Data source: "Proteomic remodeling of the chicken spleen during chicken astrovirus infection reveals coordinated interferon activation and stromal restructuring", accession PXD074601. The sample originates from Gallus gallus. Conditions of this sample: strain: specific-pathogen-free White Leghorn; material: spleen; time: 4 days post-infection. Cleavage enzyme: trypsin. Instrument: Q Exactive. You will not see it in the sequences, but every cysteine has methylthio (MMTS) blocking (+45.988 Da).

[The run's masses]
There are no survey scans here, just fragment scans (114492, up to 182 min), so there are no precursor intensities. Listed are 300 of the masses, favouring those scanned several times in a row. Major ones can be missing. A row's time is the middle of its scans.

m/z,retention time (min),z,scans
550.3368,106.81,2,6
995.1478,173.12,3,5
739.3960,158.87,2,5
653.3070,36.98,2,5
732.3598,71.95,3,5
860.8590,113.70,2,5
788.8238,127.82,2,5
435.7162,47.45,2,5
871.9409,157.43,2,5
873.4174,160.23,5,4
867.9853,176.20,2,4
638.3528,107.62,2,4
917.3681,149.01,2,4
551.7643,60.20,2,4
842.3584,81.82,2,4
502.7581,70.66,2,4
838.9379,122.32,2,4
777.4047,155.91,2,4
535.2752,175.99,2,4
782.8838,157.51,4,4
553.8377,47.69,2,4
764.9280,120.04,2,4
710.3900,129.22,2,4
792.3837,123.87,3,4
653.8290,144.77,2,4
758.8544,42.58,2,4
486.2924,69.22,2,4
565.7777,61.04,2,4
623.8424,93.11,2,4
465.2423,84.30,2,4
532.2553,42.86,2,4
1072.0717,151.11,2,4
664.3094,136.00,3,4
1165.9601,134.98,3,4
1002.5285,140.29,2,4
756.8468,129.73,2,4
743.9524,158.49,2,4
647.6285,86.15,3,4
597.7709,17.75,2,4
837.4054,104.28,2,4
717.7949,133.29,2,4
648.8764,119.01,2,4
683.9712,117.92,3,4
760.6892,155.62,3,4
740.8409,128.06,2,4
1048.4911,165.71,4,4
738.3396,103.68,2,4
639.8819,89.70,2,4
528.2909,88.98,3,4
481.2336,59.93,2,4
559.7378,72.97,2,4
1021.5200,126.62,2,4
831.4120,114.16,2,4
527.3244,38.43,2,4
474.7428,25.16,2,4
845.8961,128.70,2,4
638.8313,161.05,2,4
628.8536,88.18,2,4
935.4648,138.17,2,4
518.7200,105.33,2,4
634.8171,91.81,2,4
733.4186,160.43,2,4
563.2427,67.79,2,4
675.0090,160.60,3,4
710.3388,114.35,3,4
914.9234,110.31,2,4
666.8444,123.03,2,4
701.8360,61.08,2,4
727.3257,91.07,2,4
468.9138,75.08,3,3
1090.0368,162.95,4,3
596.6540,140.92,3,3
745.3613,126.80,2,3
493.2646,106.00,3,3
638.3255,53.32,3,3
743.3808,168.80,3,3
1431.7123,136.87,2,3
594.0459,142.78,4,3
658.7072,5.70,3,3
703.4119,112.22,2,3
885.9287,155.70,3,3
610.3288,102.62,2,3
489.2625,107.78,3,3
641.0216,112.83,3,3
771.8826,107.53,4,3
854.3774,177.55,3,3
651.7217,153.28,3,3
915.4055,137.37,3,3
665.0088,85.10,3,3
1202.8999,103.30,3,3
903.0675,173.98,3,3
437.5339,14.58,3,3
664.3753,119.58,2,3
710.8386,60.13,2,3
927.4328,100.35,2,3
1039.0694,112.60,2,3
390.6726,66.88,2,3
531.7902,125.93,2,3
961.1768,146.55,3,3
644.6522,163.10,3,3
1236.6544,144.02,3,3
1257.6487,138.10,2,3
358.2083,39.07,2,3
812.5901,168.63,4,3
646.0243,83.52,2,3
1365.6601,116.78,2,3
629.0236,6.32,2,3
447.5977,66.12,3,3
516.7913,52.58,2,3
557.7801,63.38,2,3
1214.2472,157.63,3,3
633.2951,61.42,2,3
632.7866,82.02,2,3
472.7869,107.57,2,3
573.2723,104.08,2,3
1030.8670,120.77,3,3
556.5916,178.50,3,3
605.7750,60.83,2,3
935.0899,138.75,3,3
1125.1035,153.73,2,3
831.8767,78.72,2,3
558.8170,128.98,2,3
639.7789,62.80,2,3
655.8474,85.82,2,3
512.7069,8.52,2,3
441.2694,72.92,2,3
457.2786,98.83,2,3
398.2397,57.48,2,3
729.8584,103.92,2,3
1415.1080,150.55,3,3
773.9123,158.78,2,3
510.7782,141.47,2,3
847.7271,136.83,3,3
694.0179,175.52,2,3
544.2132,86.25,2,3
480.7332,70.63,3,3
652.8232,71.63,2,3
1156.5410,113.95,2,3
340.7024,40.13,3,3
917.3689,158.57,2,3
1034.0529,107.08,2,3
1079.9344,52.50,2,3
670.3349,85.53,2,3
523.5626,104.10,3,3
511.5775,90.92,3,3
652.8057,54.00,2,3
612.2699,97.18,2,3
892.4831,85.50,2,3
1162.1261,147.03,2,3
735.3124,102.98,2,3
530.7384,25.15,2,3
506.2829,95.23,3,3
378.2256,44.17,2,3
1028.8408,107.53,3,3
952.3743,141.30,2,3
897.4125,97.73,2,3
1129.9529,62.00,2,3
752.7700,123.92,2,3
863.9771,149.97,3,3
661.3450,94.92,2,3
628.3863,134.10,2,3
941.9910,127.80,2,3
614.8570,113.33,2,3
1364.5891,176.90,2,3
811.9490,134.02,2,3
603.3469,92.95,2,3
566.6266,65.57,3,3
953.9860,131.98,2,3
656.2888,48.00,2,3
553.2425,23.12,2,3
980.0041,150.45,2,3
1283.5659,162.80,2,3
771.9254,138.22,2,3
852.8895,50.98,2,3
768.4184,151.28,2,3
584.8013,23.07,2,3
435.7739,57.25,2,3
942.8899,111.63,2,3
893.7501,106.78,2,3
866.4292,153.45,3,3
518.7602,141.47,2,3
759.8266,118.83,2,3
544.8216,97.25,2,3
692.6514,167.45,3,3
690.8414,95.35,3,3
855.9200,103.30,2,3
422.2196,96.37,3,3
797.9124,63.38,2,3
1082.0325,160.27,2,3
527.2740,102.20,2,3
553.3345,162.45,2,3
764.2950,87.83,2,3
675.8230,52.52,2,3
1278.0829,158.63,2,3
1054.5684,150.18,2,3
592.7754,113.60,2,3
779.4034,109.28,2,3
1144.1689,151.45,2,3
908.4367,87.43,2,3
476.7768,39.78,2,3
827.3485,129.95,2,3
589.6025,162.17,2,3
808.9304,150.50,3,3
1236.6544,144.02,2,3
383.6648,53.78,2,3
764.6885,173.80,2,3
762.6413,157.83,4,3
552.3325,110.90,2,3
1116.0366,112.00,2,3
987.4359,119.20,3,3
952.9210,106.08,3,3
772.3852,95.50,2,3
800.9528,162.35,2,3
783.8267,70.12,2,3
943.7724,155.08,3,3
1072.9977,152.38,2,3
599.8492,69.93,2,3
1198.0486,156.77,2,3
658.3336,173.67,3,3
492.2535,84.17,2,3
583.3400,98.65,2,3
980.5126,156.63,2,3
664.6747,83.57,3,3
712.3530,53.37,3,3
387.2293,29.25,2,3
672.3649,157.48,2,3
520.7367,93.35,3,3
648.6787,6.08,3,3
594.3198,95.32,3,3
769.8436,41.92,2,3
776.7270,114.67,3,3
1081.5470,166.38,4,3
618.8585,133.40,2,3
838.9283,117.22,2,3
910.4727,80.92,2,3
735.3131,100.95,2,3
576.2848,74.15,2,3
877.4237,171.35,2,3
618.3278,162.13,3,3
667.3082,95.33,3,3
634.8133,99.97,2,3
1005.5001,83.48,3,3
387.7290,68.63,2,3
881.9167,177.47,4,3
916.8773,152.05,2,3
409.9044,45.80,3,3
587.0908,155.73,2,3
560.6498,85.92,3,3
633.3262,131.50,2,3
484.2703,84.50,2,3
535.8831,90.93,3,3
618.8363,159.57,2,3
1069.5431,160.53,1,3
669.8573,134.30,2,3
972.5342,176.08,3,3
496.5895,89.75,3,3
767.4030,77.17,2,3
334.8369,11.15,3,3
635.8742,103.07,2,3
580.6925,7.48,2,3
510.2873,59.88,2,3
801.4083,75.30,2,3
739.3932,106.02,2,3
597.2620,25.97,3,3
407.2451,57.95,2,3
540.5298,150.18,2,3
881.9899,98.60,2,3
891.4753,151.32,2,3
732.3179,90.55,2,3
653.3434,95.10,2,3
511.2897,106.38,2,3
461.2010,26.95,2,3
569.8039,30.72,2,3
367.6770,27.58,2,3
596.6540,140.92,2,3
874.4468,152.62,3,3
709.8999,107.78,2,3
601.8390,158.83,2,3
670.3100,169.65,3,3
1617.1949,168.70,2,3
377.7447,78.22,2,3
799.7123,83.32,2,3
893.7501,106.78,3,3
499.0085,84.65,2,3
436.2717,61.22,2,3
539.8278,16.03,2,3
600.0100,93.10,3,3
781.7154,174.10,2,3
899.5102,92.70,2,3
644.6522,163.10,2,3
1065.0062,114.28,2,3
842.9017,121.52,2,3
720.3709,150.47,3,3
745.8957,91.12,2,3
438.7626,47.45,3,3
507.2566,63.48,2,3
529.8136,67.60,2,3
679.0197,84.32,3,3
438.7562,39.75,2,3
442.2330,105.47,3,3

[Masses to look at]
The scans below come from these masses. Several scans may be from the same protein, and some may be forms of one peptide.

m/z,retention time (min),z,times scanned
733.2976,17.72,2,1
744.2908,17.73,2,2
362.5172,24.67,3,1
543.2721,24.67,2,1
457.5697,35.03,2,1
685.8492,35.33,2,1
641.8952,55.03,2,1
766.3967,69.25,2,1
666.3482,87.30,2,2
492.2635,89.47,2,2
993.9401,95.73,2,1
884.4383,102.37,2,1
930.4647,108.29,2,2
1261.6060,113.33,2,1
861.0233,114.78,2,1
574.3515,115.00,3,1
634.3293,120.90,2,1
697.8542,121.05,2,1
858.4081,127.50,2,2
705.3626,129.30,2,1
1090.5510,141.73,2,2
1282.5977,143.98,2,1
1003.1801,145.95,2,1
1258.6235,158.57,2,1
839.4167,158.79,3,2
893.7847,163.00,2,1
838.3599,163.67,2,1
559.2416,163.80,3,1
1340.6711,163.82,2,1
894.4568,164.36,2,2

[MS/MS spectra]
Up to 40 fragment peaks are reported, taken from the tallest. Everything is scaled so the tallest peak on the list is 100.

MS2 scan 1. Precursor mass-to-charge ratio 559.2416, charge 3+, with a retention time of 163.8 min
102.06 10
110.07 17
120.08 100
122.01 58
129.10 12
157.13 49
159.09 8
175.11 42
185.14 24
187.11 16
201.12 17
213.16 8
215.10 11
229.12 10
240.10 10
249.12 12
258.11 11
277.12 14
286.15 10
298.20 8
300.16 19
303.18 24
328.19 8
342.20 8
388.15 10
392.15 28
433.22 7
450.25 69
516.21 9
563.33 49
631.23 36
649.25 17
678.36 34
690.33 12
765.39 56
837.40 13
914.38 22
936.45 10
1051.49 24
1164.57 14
Labelled peaks: imm(E) = 102.06; imm(F) = 120.08; int DL-28 = 201.12; int DL = 229.12; b2-18 = 240.10; int EF-28 = 249.12; b2 = 258.11; int EF = 277.12; y2-17 = 286.15; y2 = 303.18; b3-17 = 388.15; int FED = 392.15; y3-17 = 433.22; y3 = 450.25; b4-18 = 516.21; y4 = 563.33; b5-18 = 631.23; b5 = 649.25; y5 = 678.36; y6 = 765.39; y7 = 914.38
Peptide matches:
  QEFEDLCSDLFQR (prob. 99%)
Probable co-eluting peptide: AIDVIIDVFHQYSR/3 at m/z 559.30, with b3 = 300.16; y5 = 690.33; y6 = 837.40; y8 = 1051.49; y9 = 1164.57

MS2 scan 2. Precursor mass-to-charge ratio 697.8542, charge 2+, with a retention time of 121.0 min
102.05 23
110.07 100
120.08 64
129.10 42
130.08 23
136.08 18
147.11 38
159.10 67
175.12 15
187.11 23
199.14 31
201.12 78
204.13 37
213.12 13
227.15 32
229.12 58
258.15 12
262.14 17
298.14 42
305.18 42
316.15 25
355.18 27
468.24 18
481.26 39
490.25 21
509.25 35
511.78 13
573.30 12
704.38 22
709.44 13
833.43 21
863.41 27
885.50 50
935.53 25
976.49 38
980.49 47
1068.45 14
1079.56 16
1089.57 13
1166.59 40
Labelled peaks: imm(E) = 102.05; imm(F) = 120.08; y1 = 147.11; a2 = 201.12; b2 = 229.12; y2 = 262.14; b3-18 = 298.14; b3 = 316.15; y4 = 490.25; y6 = 704.38; y7 = 833.43; y8 = 980.49; y9 = 1079.56; y10 = 1166.59
Peptide matches:
  VESVFETLVEDK (prob. 99%)

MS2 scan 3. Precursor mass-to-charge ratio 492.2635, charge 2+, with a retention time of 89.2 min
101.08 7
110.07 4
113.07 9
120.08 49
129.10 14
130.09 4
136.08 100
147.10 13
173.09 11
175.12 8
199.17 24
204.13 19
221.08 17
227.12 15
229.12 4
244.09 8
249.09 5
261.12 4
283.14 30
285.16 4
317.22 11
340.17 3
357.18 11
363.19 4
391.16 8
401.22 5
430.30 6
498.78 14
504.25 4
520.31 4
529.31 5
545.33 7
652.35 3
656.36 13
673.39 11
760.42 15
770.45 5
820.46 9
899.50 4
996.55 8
Labelled peaks: imm(F) = 120.08; y1-18 = 129.10; y1-17 = 130.09; imm(Y) = 136.08; y2 = 204.13; int DL = 229.12; int QD = 244.09; a2 = 283.14; y3 = 317.22; int QDL = 357.18; int FQD = 391.16; y4 = 430.30; int FQDL = 504.25; y5 = 545.33; y6-17 = 656.36; y6 = 673.39; y7 = 820.46
Peptide matches:
  YFQDLLGK (prob. 99%)

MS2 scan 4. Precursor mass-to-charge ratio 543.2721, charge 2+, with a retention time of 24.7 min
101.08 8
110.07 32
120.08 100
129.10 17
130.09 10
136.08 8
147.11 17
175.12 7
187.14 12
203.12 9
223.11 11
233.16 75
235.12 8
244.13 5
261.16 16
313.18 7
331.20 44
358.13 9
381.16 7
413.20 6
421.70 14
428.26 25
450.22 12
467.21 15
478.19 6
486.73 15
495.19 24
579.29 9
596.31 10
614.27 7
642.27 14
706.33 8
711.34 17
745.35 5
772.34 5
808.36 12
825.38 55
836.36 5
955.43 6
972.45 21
Labelled peaks: imm(H) = 110.07; imm(F) = 120.08; y1-17 = 130.09; y1 = 147.11; a2 = 233.16; int HP = 235.12; b2 = 261.16; y3-18 = 313.18; y3 = 331.20; int NDQ = 358.13; y7^2 = 413.20; y8^2 = 486.73; int NDQH = 495.19; y5-17 = 579.29; y5 = 596.31; y6 = 711.34; y7-17 = 808.36; y7 = 825.38; y8-17 = 955.43; y8 = 972.45
Peptide matches:
  LFNDQHPSK (prob. 99%)

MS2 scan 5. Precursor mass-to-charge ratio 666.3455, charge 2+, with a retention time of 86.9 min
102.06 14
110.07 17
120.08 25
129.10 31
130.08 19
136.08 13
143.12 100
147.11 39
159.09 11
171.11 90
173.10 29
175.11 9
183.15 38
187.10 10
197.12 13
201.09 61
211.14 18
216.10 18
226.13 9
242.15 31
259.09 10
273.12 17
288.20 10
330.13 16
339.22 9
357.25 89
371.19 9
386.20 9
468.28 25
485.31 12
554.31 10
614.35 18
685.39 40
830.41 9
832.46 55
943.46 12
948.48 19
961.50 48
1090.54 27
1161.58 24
Labelled peaks: imm(E) = 102.06; imm(F) = 120.08; a2 = 143.12; y1 = 147.11; b2 = 171.11; int AE = 201.09; int PI = 211.14; b3 = 242.15; int EE = 259.09; int AEE = 330.13; y3 = 357.25; b4 = 371.19; y4-17 = 468.28; y4 = 485.31; y5 = 614.35; y6 = 685.39; y7 = 832.46; y8 = 961.50; y9 = 1090.54; y10 = 1161.58
Peptide matches:
  GLAEEFAEQPIK (prob. 99%)

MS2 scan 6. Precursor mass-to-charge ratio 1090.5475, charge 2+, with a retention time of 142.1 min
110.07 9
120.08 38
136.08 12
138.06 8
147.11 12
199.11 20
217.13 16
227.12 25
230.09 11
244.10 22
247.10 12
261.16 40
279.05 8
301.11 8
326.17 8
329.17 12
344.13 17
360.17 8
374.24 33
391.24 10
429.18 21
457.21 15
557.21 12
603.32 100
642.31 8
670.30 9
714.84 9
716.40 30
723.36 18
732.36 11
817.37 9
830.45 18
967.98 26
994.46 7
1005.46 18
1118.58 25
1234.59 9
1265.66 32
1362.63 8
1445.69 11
Labelled peaks: imm(F) = 120.08; b2-18 = 227.12; int PESDQI = 670.30; y17^2 = 967.98; y10 = 1118.58; y11 = 1265.66
Peptide matches:
  MIPESDQIFTEVELGTLEK at M+1 (prob. 60%)

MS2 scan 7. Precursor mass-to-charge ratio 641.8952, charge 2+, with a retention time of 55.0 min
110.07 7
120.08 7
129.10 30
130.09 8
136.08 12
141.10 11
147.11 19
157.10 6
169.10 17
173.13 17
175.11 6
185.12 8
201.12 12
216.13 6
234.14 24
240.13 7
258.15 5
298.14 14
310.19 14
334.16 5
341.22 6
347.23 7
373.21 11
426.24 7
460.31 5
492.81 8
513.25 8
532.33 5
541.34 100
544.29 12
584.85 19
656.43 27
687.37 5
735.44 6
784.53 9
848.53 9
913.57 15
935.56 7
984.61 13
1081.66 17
Labelled peaks: y1-18 = 129.10; y1-17 = 130.09; y1 = 147.11; a2 = 173.13; b2 = 201.12; y2 = 234.14; int EK-18 = 240.13; int EK = 258.15; int PAE = 298.14; y3 = 347.23; y9^2 = 492.81; y10-18^2 = 532.33; y10^2 = 541.34; y11^2 = 584.85; y6 = 656.43; y7 = 784.53; y8 = 913.57; b9 = 935.56; y9 = 984.61; y10 = 1081.66
Peptide matches:
  LSPAEKPVLLSK at M+1 (prob. 99%)

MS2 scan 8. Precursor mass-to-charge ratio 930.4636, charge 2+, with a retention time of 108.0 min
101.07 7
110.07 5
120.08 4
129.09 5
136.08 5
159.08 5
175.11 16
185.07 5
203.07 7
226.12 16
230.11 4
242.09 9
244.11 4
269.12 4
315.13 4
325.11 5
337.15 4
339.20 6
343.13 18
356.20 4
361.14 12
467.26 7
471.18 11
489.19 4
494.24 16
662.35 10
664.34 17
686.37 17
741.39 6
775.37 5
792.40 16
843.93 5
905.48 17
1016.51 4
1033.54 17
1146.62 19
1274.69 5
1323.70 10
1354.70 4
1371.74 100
Labelled peaks: imm(Q) = 101.07; imm(F) = 120.08; b2 = 203.07; int QP = 226.12; int TQ = 230.11; int PQL = 339.20; b4-18 = 343.13; b4 = 361.14; int QPQL = 467.26; b5-18 = 471.18; b5 = 489.19; y4 = 494.24; y6 = 664.34; y12^2 = 686.37; y13-18^2 = 741.39; y7-17 = 775.37; y7 = 792.40; y8 = 905.48; y9-17 = 1016.51; y9 = 1033.54; y10 = 1146.62; y11 = 1274.69; y12-17 = 1354.70; y12 = 1371.74
Peptide matches:
  DSGTQPQLQIQGIGFDR (prob. 99%)

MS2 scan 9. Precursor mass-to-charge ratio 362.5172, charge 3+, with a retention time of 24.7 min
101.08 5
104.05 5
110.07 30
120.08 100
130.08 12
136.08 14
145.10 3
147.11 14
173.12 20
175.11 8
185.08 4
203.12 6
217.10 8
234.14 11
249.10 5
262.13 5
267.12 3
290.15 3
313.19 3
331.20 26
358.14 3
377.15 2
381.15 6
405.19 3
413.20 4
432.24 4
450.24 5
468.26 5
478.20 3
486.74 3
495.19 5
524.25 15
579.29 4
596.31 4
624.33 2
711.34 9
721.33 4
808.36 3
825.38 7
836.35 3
Same neutral mass as scan 4, in a different charge state and at about the same time. Recurring here: scan 4's y1, y3, y5, y6, y7 and y7^2.
Labelled peaks: imm(H) = 110.07; imm(F) = 120.08; y1-17 = 130.08; y1 = 147.11; y2 = 234.14; y5-17^2 = 290.15; y3-18 = 313.19; y3 = 331.20; int FND = 377.15; int DQH = 381.15; y7^2 = 413.20; y4 = 468.26; int NDQH = 495.19; y5-17 = 579.29; y5 = 596.31; y6 = 711.34; y7-17 = 808.36; y7 = 825.38
Peptide matches:
  LFNDQHPSK (prob. 99%)

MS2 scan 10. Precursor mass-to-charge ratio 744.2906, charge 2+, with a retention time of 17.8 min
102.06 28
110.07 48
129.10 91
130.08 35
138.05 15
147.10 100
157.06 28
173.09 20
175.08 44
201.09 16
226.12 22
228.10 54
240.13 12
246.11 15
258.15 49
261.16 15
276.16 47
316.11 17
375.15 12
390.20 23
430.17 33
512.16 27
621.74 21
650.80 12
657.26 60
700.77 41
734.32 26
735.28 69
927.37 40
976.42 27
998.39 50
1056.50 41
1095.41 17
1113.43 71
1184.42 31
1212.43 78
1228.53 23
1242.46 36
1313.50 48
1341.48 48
Labelled peaks: imm(E) = 102.06; b2-18 = 157.06; int AE-28 = 173.09; int AE = 201.09; b3-18 = 228.10; b3 = 246.11; y2-18 = 258.15; y2 = 276.16; int AED = 316.11; b4 = 375.15; y11^2 = 621.74; y12^2 = 657.26; y13^2 = 700.77; precursor-18^2 = 735.28; y8 = 927.37; y9 = 998.39; y10-18 = 1095.41; y10 = 1113.43; b12 = 1212.43; y11 = 1242.46; y12 = 1313.50; b13 = 1341.48
Peptide matches:
  SSAEDAGEEQGEEK, carrying a sodium ion in place of a proton (+21.982 Da) at an undetermined site (prob. 90%)

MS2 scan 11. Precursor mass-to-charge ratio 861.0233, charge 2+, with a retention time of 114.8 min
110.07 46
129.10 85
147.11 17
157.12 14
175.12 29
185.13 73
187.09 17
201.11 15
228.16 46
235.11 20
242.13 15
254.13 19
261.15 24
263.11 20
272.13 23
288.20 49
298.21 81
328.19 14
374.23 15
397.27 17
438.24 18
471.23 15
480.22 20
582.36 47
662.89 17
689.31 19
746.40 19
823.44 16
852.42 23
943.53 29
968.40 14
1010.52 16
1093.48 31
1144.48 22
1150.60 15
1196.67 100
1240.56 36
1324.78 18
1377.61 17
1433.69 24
Labelled peaks: y1-18 = 129.10; y1 = 147.11; b2 = 185.13; y2 = 261.15; b3 = 298.21; int PMEI = 471.23; y12^2 = 662.89; y8 = 943.53; y11 = 1196.67; y12 = 1324.78
Peptide matches:
  IAIVKPGVPMEIVLNK (prob. 90%)

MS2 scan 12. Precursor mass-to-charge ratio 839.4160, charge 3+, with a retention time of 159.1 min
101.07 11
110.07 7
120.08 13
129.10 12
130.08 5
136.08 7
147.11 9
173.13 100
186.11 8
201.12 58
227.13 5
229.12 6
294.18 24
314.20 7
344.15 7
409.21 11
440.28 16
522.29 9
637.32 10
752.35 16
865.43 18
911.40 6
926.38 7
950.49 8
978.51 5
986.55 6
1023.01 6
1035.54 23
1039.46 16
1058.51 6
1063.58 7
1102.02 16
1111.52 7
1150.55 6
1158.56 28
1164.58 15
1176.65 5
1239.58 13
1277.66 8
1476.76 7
Labelled peaks: imm(Q) = 101.07; imm(H) = 110.07; imm(F) = 120.08; y1 = 147.11; a2 = 173.13; b2 = 201.12; int LD = 229.12; y2 = 294.18; int LDD = 344.15; y3 = 409.21; y4 = 522.29; y5 = 637.32; y6 = 752.35; y7 = 865.43; y8 = 978.51; y9 = 1035.54; y19^2 = 1058.51; y20^2 = 1102.02; b11 = 1111.52; y21^2 = 1158.56; y10 = 1164.58; b12 = 1239.58; y11 = 1277.66; y13 = 1476.76
Peptide matches:
  TVLSANADHMAQIEGLLDDIDFK (prob. 99%)

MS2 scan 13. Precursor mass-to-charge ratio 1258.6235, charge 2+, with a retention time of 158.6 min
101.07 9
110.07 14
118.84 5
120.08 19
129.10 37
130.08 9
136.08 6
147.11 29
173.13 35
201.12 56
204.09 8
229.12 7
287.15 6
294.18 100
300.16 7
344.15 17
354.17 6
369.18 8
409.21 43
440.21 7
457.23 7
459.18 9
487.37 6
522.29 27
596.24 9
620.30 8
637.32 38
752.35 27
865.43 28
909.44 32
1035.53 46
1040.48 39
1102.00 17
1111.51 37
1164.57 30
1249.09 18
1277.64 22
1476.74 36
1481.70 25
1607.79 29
Same neutral mass as scan 12, in a different charge state and at about the same time. Recurring here: scan 12's y5, y6, y7, y9, y10, y11, y13 and y20^2.
Labelled peaks: imm(Q) = 101.07; imm(H) = 110.07; imm(F) = 120.08; y1-18 = 129.10; y1 = 147.11; a2 = 173.13; b2 = 201.12; int LD = 229.12; y2 = 294.18; int IEG = 300.16; int LDD = 344.15; y3 = 409.21; y4 = 522.29; b12^2 = 620.30; y5 = 637.32; y6 = 752.35; y7 = 865.43; b9 = 909.44; y9 = 1035.53; b10 = 1040.48; y20^2 = 1102.00; b11 = 1111.51; y10 = 1164.57; y11 = 1277.64; y13 = 1476.74; b14 = 1481.70; y14 = 1607.79
Peptide matches:
  TVLSANADHMAQIEGLLDDIDFK (prob. 99%)

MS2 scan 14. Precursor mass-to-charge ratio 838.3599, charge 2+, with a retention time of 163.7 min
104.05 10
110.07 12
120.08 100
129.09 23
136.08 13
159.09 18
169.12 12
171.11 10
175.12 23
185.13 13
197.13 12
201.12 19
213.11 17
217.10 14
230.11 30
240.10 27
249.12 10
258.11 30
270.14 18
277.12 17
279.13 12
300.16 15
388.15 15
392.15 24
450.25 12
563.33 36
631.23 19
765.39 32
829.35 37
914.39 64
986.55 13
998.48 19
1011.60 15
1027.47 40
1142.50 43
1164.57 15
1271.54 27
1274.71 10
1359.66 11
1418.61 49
Same neutral mass as scan 1, at another charge and at about the same time. Shared peaks include scan 1's y3, y4, y6 and y7.
Labelled peaks: imm(F) = 120.08; y1 = 175.12; b2-18 = 240.10; int EF-28 = 249.12; int EF = 277.12; b3-17 = 388.15; int FED = 392.15; y3 = 450.25; y4 = 563.33; b5-18 = 631.23; y6 = 765.39; precursor-18^2 = 829.35; y7 = 914.39; y8 = 1027.47; y9 = 1142.50; y10 = 1271.54; y11 = 1418.61
Peptide matches:
  QEFEDLCSDLFQR (prob. 99%)

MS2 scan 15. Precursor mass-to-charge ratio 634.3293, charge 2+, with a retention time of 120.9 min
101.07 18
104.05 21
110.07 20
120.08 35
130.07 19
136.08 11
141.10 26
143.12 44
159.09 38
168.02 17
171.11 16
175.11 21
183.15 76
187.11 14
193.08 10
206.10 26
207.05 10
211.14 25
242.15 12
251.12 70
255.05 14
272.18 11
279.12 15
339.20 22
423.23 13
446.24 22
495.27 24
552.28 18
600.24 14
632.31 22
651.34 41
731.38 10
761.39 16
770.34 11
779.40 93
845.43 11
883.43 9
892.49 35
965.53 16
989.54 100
Labelled peaks: imm(Q) = 101.07; imm(M) = 104.05; imm(F) = 120.08; int PI-28 = 183.15; int PI = 211.14; int IQ = 242.15; a2 = 251.12; b2 = 279.12; int PIQ = 339.20; y3 = 423.23; y8^2 = 495.27; y4 = 552.28; y5 = 651.34; y6-18 = 761.39; y6 = 779.40; b7 = 845.43; y7 = 892.49; y8 = 989.54
Peptide matches:
  MFPIQVEFTR (prob. 99%)

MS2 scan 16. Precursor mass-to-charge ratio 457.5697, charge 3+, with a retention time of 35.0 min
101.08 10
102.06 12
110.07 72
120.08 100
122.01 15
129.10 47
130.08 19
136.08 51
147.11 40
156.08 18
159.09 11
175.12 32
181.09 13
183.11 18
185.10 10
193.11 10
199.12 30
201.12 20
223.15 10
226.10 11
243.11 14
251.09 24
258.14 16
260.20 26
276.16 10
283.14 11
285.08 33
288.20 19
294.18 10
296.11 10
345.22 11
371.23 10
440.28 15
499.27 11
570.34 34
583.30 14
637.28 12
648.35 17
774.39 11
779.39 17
Labelled peaks: imm(E) = 102.06; imm(H) = 110.07; imm(F) = 120.08; y1 = 147.11; y2-18 = 258.14; y2 = 276.16; y8^2 = 499.27
Peptide matches:
  FPEHELVKDEK (prob. 90%)

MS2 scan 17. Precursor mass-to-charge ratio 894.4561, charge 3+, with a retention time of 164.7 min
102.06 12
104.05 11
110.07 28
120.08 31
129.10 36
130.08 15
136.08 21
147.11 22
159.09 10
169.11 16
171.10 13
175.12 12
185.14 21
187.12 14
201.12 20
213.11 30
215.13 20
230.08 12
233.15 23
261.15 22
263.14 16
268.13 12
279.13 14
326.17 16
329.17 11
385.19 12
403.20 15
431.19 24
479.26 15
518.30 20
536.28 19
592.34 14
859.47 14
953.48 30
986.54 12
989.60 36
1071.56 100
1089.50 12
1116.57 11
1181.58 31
Labelled peaks: imm(E) = 102.06; imm(M) = 104.05; imm(H) = 110.07; y1-18 = 129.10; y1 = 147.11; int PDL = 326.17; b4 = 479.26; y9^2 = 536.28; b5 = 592.34; y7 = 859.47; b8 = 953.48; y9 = 1071.56; b10 = 1181.58
Peptide matches:
  LVHEITMELDVNDVPDLLEDELK at M+2 (prob. 90%)

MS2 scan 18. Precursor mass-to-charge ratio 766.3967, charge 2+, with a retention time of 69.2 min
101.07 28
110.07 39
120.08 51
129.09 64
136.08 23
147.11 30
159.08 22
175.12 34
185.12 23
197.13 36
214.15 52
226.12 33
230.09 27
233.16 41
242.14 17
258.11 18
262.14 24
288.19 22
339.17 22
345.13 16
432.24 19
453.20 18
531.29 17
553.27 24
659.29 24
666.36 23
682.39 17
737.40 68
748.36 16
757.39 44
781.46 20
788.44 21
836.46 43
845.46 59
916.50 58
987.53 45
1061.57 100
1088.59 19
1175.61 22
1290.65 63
Labelled peaks: a1 = 101.07; imm(Y) = 136.08; y1 = 175.12; a2 = 214.15; int PQ = 226.12; b3-18 = 339.17; b4-18 = 453.20; y9^2 = 531.29; y4 = 553.27; y5 = 666.36; y6 = 737.40; precursor-18^2 = 757.39; y7 = 836.46; y9 = 1061.57; y10 = 1175.61; y11 = 1290.65
Peptide matches:
  QIDNPQVALYQSR (prob. 99%)

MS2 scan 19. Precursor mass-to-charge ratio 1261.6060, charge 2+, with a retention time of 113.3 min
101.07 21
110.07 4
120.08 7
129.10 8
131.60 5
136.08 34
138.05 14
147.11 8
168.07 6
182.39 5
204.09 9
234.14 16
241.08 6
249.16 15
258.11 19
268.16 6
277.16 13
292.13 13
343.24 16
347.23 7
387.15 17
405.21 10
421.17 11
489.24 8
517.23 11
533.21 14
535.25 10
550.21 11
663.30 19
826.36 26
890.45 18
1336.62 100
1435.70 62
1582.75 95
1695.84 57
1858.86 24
Labelled peaks: imm(Q) = 101.07; imm(F) = 120.08; y1-18 = 129.10; imm(Y) = 136.08; y1 = 147.11; y2 = 234.14; a2 = 249.16; int QE = 258.11; b2 = 277.16; int YQ = 292.13; y3 = 347.23; int QEE = 387.15; b3 = 405.21; int YQE = 421.17; int YQEE = 550.21; b5 = 663.30; b6 = 826.36; y7 = 890.45; y11 = 1336.62; y12 = 1435.70; y13 = 1582.75; y14 = 1695.84
Peptide matches:
  LYQEEYLFVSTEEEREEISK at M+1 (prob. 99%)

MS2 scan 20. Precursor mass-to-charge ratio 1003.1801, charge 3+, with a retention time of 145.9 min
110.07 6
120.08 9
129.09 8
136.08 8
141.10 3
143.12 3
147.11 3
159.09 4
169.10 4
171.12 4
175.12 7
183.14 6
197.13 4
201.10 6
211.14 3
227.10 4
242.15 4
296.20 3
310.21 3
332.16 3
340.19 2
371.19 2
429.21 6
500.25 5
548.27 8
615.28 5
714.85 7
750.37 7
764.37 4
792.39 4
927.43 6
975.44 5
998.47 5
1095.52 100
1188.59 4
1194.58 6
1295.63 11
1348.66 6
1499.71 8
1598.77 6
Labelled peaks: imm(F) = 120.08; imm(Y) = 136.08; int PA-28 = 141.10; a2 = 143.12; int PA = 169.10; y1 = 175.12; int VP = 197.13; int PI = 211.14; b3 = 242.15; int PAY = 332.16; b4 = 371.19; y9^2 = 548.27; b13^2 = 714.85; b14^2 = 750.37; y6 = 764.37; y7 = 927.43; b9 = 975.44; y8 = 998.47; y9 = 1095.52; y10 = 1194.58; y11 = 1295.63
Peptide matches:
  GLAEEFAEQPIKDAVITVPAYFNQAER at M+1 (prob. 99%)

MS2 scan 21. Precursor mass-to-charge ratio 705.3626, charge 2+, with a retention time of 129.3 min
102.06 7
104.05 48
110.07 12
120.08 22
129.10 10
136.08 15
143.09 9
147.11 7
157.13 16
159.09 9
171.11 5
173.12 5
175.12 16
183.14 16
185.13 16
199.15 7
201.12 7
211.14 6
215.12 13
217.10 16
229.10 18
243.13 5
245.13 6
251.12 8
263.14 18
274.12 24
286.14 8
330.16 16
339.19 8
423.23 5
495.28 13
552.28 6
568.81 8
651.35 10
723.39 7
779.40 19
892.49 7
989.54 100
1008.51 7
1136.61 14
Against scan 15, this peptide measures about 142.07 Da heavier. Shared peaks include that scan's y3, y4, y5, y6, y7, y8 and y8^2.
Labelled peaks: imm(E) = 102.06; imm(M) = 104.05; imm(F) = 120.08; y1 = 175.12; int PI = 211.14; int FP = 245.13; b3 = 274.12; y3 = 423.23; y8^2 = 495.28; y4 = 552.28; y9^2 = 568.81; y5 = 651.35; y6 = 779.40; y7 = 892.49; y8 = 989.54; y9 = 1136.61
Peptide matches:
  AAMFPIQVEFTR (prob. 99%)

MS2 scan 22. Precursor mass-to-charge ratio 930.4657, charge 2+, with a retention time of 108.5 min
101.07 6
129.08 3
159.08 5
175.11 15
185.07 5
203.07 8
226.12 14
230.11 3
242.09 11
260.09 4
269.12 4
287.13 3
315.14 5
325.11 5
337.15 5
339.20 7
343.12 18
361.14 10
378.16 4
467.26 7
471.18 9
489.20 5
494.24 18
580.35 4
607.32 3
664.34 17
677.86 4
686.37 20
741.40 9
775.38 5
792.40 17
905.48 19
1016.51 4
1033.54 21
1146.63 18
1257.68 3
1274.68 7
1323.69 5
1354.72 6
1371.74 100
Same precursor as scan 8. Shared peaks include scan 8's y6, y7, y8, y9, y10, y11, y12 and y12^2.
Labelled peaks: imm(Q) = 101.07; int QP = 226.12; int TQ = 230.11; b3 = 260.09; int GTQ-18 = 269.12; int GTQ = 287.13; int PQL = 339.20; b4-18 = 343.12; b4 = 361.14; int QPQL = 467.26; b5-18 = 471.18; b5 = 489.20; y4 = 494.24; int PQLQI = 580.35; y5 = 607.32; y6 = 664.34; y12-17^2 = 677.86; y12^2 = 686.37; y13-18^2 = 741.40; y7-17 = 775.38; y7 = 792.40; y8 = 905.48; y9-17 = 1016.51; y9 = 1033.54; y10 = 1146.63; y11 = 1274.68; y12-17 = 1354.72; y12 = 1371.74
Peptide matches:
  DSGTQPQLQIQGIGFDR (prob. 99%)

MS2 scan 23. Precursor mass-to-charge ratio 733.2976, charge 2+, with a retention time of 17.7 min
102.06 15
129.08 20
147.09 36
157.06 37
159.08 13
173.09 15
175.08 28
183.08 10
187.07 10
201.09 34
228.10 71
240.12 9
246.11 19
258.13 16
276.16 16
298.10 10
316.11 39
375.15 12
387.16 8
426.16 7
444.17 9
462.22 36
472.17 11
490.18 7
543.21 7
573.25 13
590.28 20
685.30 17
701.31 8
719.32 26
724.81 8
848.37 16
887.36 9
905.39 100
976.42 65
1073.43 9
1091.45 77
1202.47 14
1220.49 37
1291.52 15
Relative to scan 10, the neutral mass is about 21.99 Da lighter. Shared peaks include scan 10's b3, b4 and y2. Shifted by that mass: that scan's y8 to 905.39, y9 to 976.42, y10 to 1091.45, y11 to 1220.49, y12 to 1291.52.
Labelled peaks: imm(E) = 102.06; b2-18 = 157.06; int SA = 159.08; int AE-28 = 173.09; int AE-18 = 183.08; int DA = 187.07; int AE = 201.09; b3-18 = 228.10; b3 = 246.11; y2 = 276.16; int AED-18 = 298.10; int AED = 316.11; b4 = 375.15; y4 = 462.22; b5-18 = 472.17; b5 = 490.18; b6-18 = 543.21; y5-17 = 573.25; y5 = 590.28; y6-18 = 701.31; y6 = 719.32; y7 = 848.37; y8 = 905.39; y9 = 976.42; y10 = 1091.45; y11 = 1220.49; y12 = 1291.52
Peptide matches:
  SSAEDAGEEQGEEK (prob. 99%)

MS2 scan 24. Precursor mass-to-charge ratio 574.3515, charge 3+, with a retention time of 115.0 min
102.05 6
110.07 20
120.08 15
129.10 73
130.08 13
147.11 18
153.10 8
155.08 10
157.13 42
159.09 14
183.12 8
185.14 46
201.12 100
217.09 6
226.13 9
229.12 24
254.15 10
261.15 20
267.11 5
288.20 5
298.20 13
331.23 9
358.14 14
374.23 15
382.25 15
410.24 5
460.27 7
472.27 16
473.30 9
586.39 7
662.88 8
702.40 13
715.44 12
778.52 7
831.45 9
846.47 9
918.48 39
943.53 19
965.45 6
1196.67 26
Same neutral mass as scan 11, in a different charge state and at about the same time. Recurring here: scan 11's y1, y2, y8, y11 and y12^2.
Labelled peaks: imm(E) = 102.05; y1-18 = 129.10; y1 = 147.11; a2 = 157.13; int PGV = 254.15; y2 = 261.15; int PME = 358.14; int VKPG = 382.25; y8^2 = 472.27; y4 = 473.30; y5 = 586.39; y12^2 = 662.88; y6 = 715.44; b8 = 778.52; y7 = 846.47; y8 = 943.53; y11 = 1196.67
Peptide matches:
  IAIVKPGVPMEIVLNK (prob. 99%)
Probable co-eluting peptide: DLSEELEALK/2 at m/z 573.80, with b2 = 229.12; y3 = 331.23; y6 = 702.40; y7 = 831.45; y8 = 918.48

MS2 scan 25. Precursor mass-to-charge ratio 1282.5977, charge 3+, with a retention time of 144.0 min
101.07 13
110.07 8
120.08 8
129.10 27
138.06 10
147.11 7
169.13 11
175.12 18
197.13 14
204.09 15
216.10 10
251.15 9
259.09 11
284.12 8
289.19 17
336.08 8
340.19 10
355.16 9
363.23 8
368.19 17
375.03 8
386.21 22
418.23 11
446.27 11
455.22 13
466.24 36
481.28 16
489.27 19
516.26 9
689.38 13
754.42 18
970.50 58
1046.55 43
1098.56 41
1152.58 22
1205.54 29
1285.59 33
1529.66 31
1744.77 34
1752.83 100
Labelled peaks: imm(Q) = 101.07; imm(H) = 110.07; imm(F) = 120.08; y1-18 = 129.10; y1 = 147.11; y3 = 289.19; int PEAG = 355.16; b4-18 = 368.19; b4 = 386.21; y4 = 418.23; b5-18 = 481.28; y5 = 489.27; y7 = 689.38; y11 = 1205.54
Peptide matches:
  LGNTISSLFGGGGHTPEAGEN[Deamidated]LTDSVQEEEESLAEAAK (prob. 45%)
  LGNTISSLFGGGGHTPEAGENLTDSVQ[Deamidated]EEEESLAEAAK (prob. 10%)
  LGNTISSLFGGGGHTPEAGENLTDSVQEEEESLAEAAK at M+1 (prob. 5%)

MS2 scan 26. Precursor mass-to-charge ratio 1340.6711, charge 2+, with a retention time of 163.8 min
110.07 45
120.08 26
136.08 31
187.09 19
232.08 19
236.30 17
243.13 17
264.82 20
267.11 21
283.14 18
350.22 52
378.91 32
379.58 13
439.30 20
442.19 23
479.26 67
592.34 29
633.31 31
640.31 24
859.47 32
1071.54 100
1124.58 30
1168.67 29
Labelled peaks: imm(H) = 110.07; int EI = 243.13; int HE = 267.11; b3 = 350.22; b4 = 479.26; b5 = 592.34; y5 = 633.31; y7 = 859.47; y9 = 1071.54
Peptide matches:
  LVHEITMELDVNDVPDLLEDELK at M+1 (prob. 45%)
  LVHEITMELDVN[Deamidated]DVPDLLEDELK (prob. 40%)

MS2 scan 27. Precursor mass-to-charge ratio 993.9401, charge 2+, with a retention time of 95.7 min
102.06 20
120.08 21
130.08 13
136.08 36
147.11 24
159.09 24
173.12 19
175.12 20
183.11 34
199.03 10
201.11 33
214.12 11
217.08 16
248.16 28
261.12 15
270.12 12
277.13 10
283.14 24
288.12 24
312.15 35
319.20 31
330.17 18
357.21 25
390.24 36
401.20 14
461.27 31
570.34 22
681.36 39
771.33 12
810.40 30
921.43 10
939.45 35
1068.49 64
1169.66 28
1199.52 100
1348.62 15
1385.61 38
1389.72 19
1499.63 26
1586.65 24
Labelled peaks: imm(E) = 102.06; imm(Y) = 136.08; y1 = 147.11; imm(W) = 159.09; b2-18 = 183.11; int AAA = 214.12; int SE = 217.08; y2 = 248.16; int SEA = 288.12; b3-18 = 312.15; y3 = 319.20; b3 = 330.17; y4 = 390.24; b4 = 401.20; y5 = 461.27; y7 = 681.36; b7-17 = 771.33; y8 = 810.40; y9-18 = 921.43; y9 = 939.45; y10 = 1068.49; y11 = 1199.52; y12 = 1385.61
Peptide matches:
  LSEASNWMEEEGYAAATK (prob. 99%)

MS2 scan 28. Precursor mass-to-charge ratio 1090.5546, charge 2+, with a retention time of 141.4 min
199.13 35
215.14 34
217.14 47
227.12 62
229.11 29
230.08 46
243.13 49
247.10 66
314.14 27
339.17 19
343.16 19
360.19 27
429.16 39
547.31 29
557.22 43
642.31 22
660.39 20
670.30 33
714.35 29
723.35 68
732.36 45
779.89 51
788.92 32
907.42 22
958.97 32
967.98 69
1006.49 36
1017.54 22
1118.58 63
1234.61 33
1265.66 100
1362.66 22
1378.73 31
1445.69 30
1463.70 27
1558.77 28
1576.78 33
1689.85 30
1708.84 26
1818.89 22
Labelled peaks: a2 = 217.14; b2-18 = 227.12; int PESD = 429.16; y5 = 547.31; int PESDQ = 557.22; y6 = 660.39; int PESDQI = 670.30; y17-18^2 = 958.97; y17^2 = 967.98; y9 = 1017.54; y10 = 1118.58; y11 = 1265.66; y12 = 1378.73; y15 = 1708.84
Peptide matches:
  MIPESDQIFTEVELGTLEK at M+1 (prob. 90%)

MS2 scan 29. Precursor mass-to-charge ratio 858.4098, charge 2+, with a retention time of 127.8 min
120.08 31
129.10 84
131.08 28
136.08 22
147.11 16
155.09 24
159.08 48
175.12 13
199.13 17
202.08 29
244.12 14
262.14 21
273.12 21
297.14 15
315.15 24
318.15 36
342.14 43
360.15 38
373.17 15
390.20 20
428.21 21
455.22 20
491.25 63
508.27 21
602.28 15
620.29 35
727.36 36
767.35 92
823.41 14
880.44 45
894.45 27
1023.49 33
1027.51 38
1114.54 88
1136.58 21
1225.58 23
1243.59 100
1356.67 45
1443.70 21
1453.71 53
Labelled peaks: imm(F) = 120.08; a2 = 131.08; b2 = 159.08; int NS = 202.08; y2 = 262.14; b3 = 273.12; b4-18 = 342.14; b4 = 360.15; y3-17 = 373.17; y3 = 390.20; b5-18 = 455.22; y4 = 491.25; b6 = 602.28; y5 = 620.29; y6 = 767.35; y7 = 880.44; y8 = 1027.51; y9 = 1114.54; b11 = 1225.58; y10 = 1243.59; y11 = 1356.67; y12 = 1443.70
Peptide matches:
  SANSLESFIFETQDK (prob. 99%)

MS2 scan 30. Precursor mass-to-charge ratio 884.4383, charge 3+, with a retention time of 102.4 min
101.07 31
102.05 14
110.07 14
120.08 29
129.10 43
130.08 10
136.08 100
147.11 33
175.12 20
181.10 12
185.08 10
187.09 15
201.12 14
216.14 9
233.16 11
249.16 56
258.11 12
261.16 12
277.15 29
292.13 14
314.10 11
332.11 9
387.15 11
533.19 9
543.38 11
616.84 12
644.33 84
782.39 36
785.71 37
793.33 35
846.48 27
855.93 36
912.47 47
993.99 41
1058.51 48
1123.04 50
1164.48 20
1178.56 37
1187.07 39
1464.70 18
Labelled peaks: imm(Q) = 101.07; imm(F) = 120.08; imm(Y) = 136.08; y1 = 147.11; int IS = 201.12; int LF-28 = 233.16; a2 = 249.16; int QE = 258.11; int LF = 261.16; b2 = 277.15; int QEE = 387.15; y13^2 = 782.39; y14^2 = 855.93; y15^2 = 912.47; y16^2 = 993.99; y17^2 = 1058.51; y18^2 = 1123.04; y19-17^2 = 1178.56; y19^2 = 1187.07; y12 = 1464.70
Peptide matches:
  LYQEEYLFVSTEEEREEISKK at M+2 (prob. 90%)

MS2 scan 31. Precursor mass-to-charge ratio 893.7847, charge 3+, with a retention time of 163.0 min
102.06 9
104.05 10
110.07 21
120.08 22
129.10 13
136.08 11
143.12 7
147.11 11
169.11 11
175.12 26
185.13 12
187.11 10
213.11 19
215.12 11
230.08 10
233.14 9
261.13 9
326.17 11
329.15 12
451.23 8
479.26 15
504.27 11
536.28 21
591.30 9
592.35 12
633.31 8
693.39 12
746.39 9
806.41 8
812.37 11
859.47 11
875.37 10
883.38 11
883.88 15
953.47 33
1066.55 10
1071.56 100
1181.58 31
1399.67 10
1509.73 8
Labelled peaks: imm(E) = 102.06; imm(M) = 104.05; imm(H) = 110.07; y1-18 = 129.10; y1 = 147.11; int ND = 230.08; int PDL = 326.17; int DVN = 329.15; b4 = 479.26; y4 = 504.27; y9^2 = 536.28; b10^2 = 591.30; b5 = 592.35; y5 = 633.31; b6 = 693.39; y6 = 746.39; b7-18 = 806.41; y7 = 859.47; b8 = 953.47; b9 = 1066.55; y9 = 1071.56; b10 = 1181.58; y12 = 1399.67; b13 = 1509.73
Peptide matches:
  LVHEITMELDVNDVPDLLEDELK (prob. 99%)

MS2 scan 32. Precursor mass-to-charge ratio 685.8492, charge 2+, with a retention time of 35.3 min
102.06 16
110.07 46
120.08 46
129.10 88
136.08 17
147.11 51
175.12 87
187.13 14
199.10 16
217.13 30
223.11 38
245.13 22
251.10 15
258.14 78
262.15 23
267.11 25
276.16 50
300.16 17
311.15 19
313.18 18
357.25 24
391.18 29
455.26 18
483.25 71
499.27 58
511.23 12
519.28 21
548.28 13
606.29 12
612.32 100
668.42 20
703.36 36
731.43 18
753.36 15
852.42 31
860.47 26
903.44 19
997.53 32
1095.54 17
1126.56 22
Same neutral mass as scan 16, in a different charge state and at about the same time. Shared peaks include that scan's y1, y2 and y8^2.
Labelled peaks: imm(E) = 102.06; imm(H) = 110.07; y1-18 = 129.10; y1 = 147.11; a2 = 217.13; b2 = 245.13; int EH = 267.11; y2 = 276.16; y3 = 391.18; y8^2 = 499.27; b4 = 511.23; y4 = 519.28; b9^2 = 548.28; int PEHEL = 606.29; y10^2 = 612.32; y6 = 731.43; b6 = 753.36; b7 = 852.42; y7 = 860.47; y8 = 997.53; b9 = 1095.54; y9 = 1126.56
Peptide matches:
  FPEHELVKDEK (prob. 99%)

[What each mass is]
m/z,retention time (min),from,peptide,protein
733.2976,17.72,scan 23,SSAEDAGEEQGEEK,HYOU1
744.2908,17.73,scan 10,"SSAEDAGEEQGEEK and a sodium ion in place of a proton (+21.982 Da), position not fixed by the fragments",HYOU1
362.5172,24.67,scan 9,LFNDQHPSK,HYOU1
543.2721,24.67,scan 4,LFNDQHPSK,HYOU1
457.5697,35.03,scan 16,FPEHELVKDEK,HYOU1
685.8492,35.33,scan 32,FPEHELVKDEK,HYOU1
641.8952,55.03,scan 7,LSPAEKPVLLSK at M+1,HYOU1
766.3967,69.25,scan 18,QIDNPQVALYQSR,HYOU1
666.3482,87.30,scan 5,GLAEEFAEQPIK,HYOU1
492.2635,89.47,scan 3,YFQDLLGK,HYOU1
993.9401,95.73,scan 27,LSEASNWMEEEGYAAATK,HYOU1
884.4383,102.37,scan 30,LYQEEYLFVSTEEEREEISKK at M+2,HYOU1
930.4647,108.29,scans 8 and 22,DSGTQPQLQIQGIGFDR,HYOU1
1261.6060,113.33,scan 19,LYQEEYLFVSTEEEREEISK at M+1,HYOU1
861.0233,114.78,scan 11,IAIVKPGVPMEIVLNK,HYOU1
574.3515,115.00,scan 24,IAIVKPGVPMEIVLNK,HYOU1
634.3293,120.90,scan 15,MFPIQVEFTR,HYOU1
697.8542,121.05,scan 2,VESVFETLVEDK,HYOU1
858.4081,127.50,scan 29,SANSLESFIFETQDK,HYOU1
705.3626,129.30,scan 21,AAMFPIQVEFTR,HYOU1
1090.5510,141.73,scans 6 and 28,MIPESDQIFTEVELGTLEK at M+1,HYOU1
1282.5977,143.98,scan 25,LGNTISSLFGGGGHTPEAGEN[Deamidated]LTDSVQEEEESLAEAAK (only a guess),"HYOU1, if the peptide is right"
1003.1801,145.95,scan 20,GLAEEFAEQPIKDAVITVPAYFNQAER at M+1,HYOU1
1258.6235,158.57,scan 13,TVLSANADHMAQIEGLLDDIDFK,HYOU1
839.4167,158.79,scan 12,TVLSANADHMAQIEGLLDDIDFK,HYOU1
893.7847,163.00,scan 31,LVHEITMELDVNDVPDLLEDELK,HYOU1
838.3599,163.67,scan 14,QEFEDLCSDLFQR,HYOU1
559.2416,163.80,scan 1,QEFEDLCSDLFQR,HYOU1
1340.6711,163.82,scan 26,LVHEITMELDVNDVPDLLEDELK at M+1 (uncertain),HYOU1
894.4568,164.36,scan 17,LVHEITMELDVNDVPDLLEDELK at M+2,HYOU1

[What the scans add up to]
- Scans 1, 2, 3, 4, 5, 7, 8, 9, 10, 11, 12, 13, 14, 15, 16, 17, 18, 19, 20, 21, 22, 23, 24, 26, 27, 28, 29, 30, 31 and 32: 21 peptides of Hypoxia up-regulated protein 1 (HYOU1, Q5ZLK7). These scans cover residues 38-53, 90-121, 150-176, 247-263, 281-289, 310-332, 338-350, 432-443, 548-559, 617-630, 700-722, 744-797, 846-864 and 883-894 of its 1002 residues. Scans 6 and 25 may belong here too.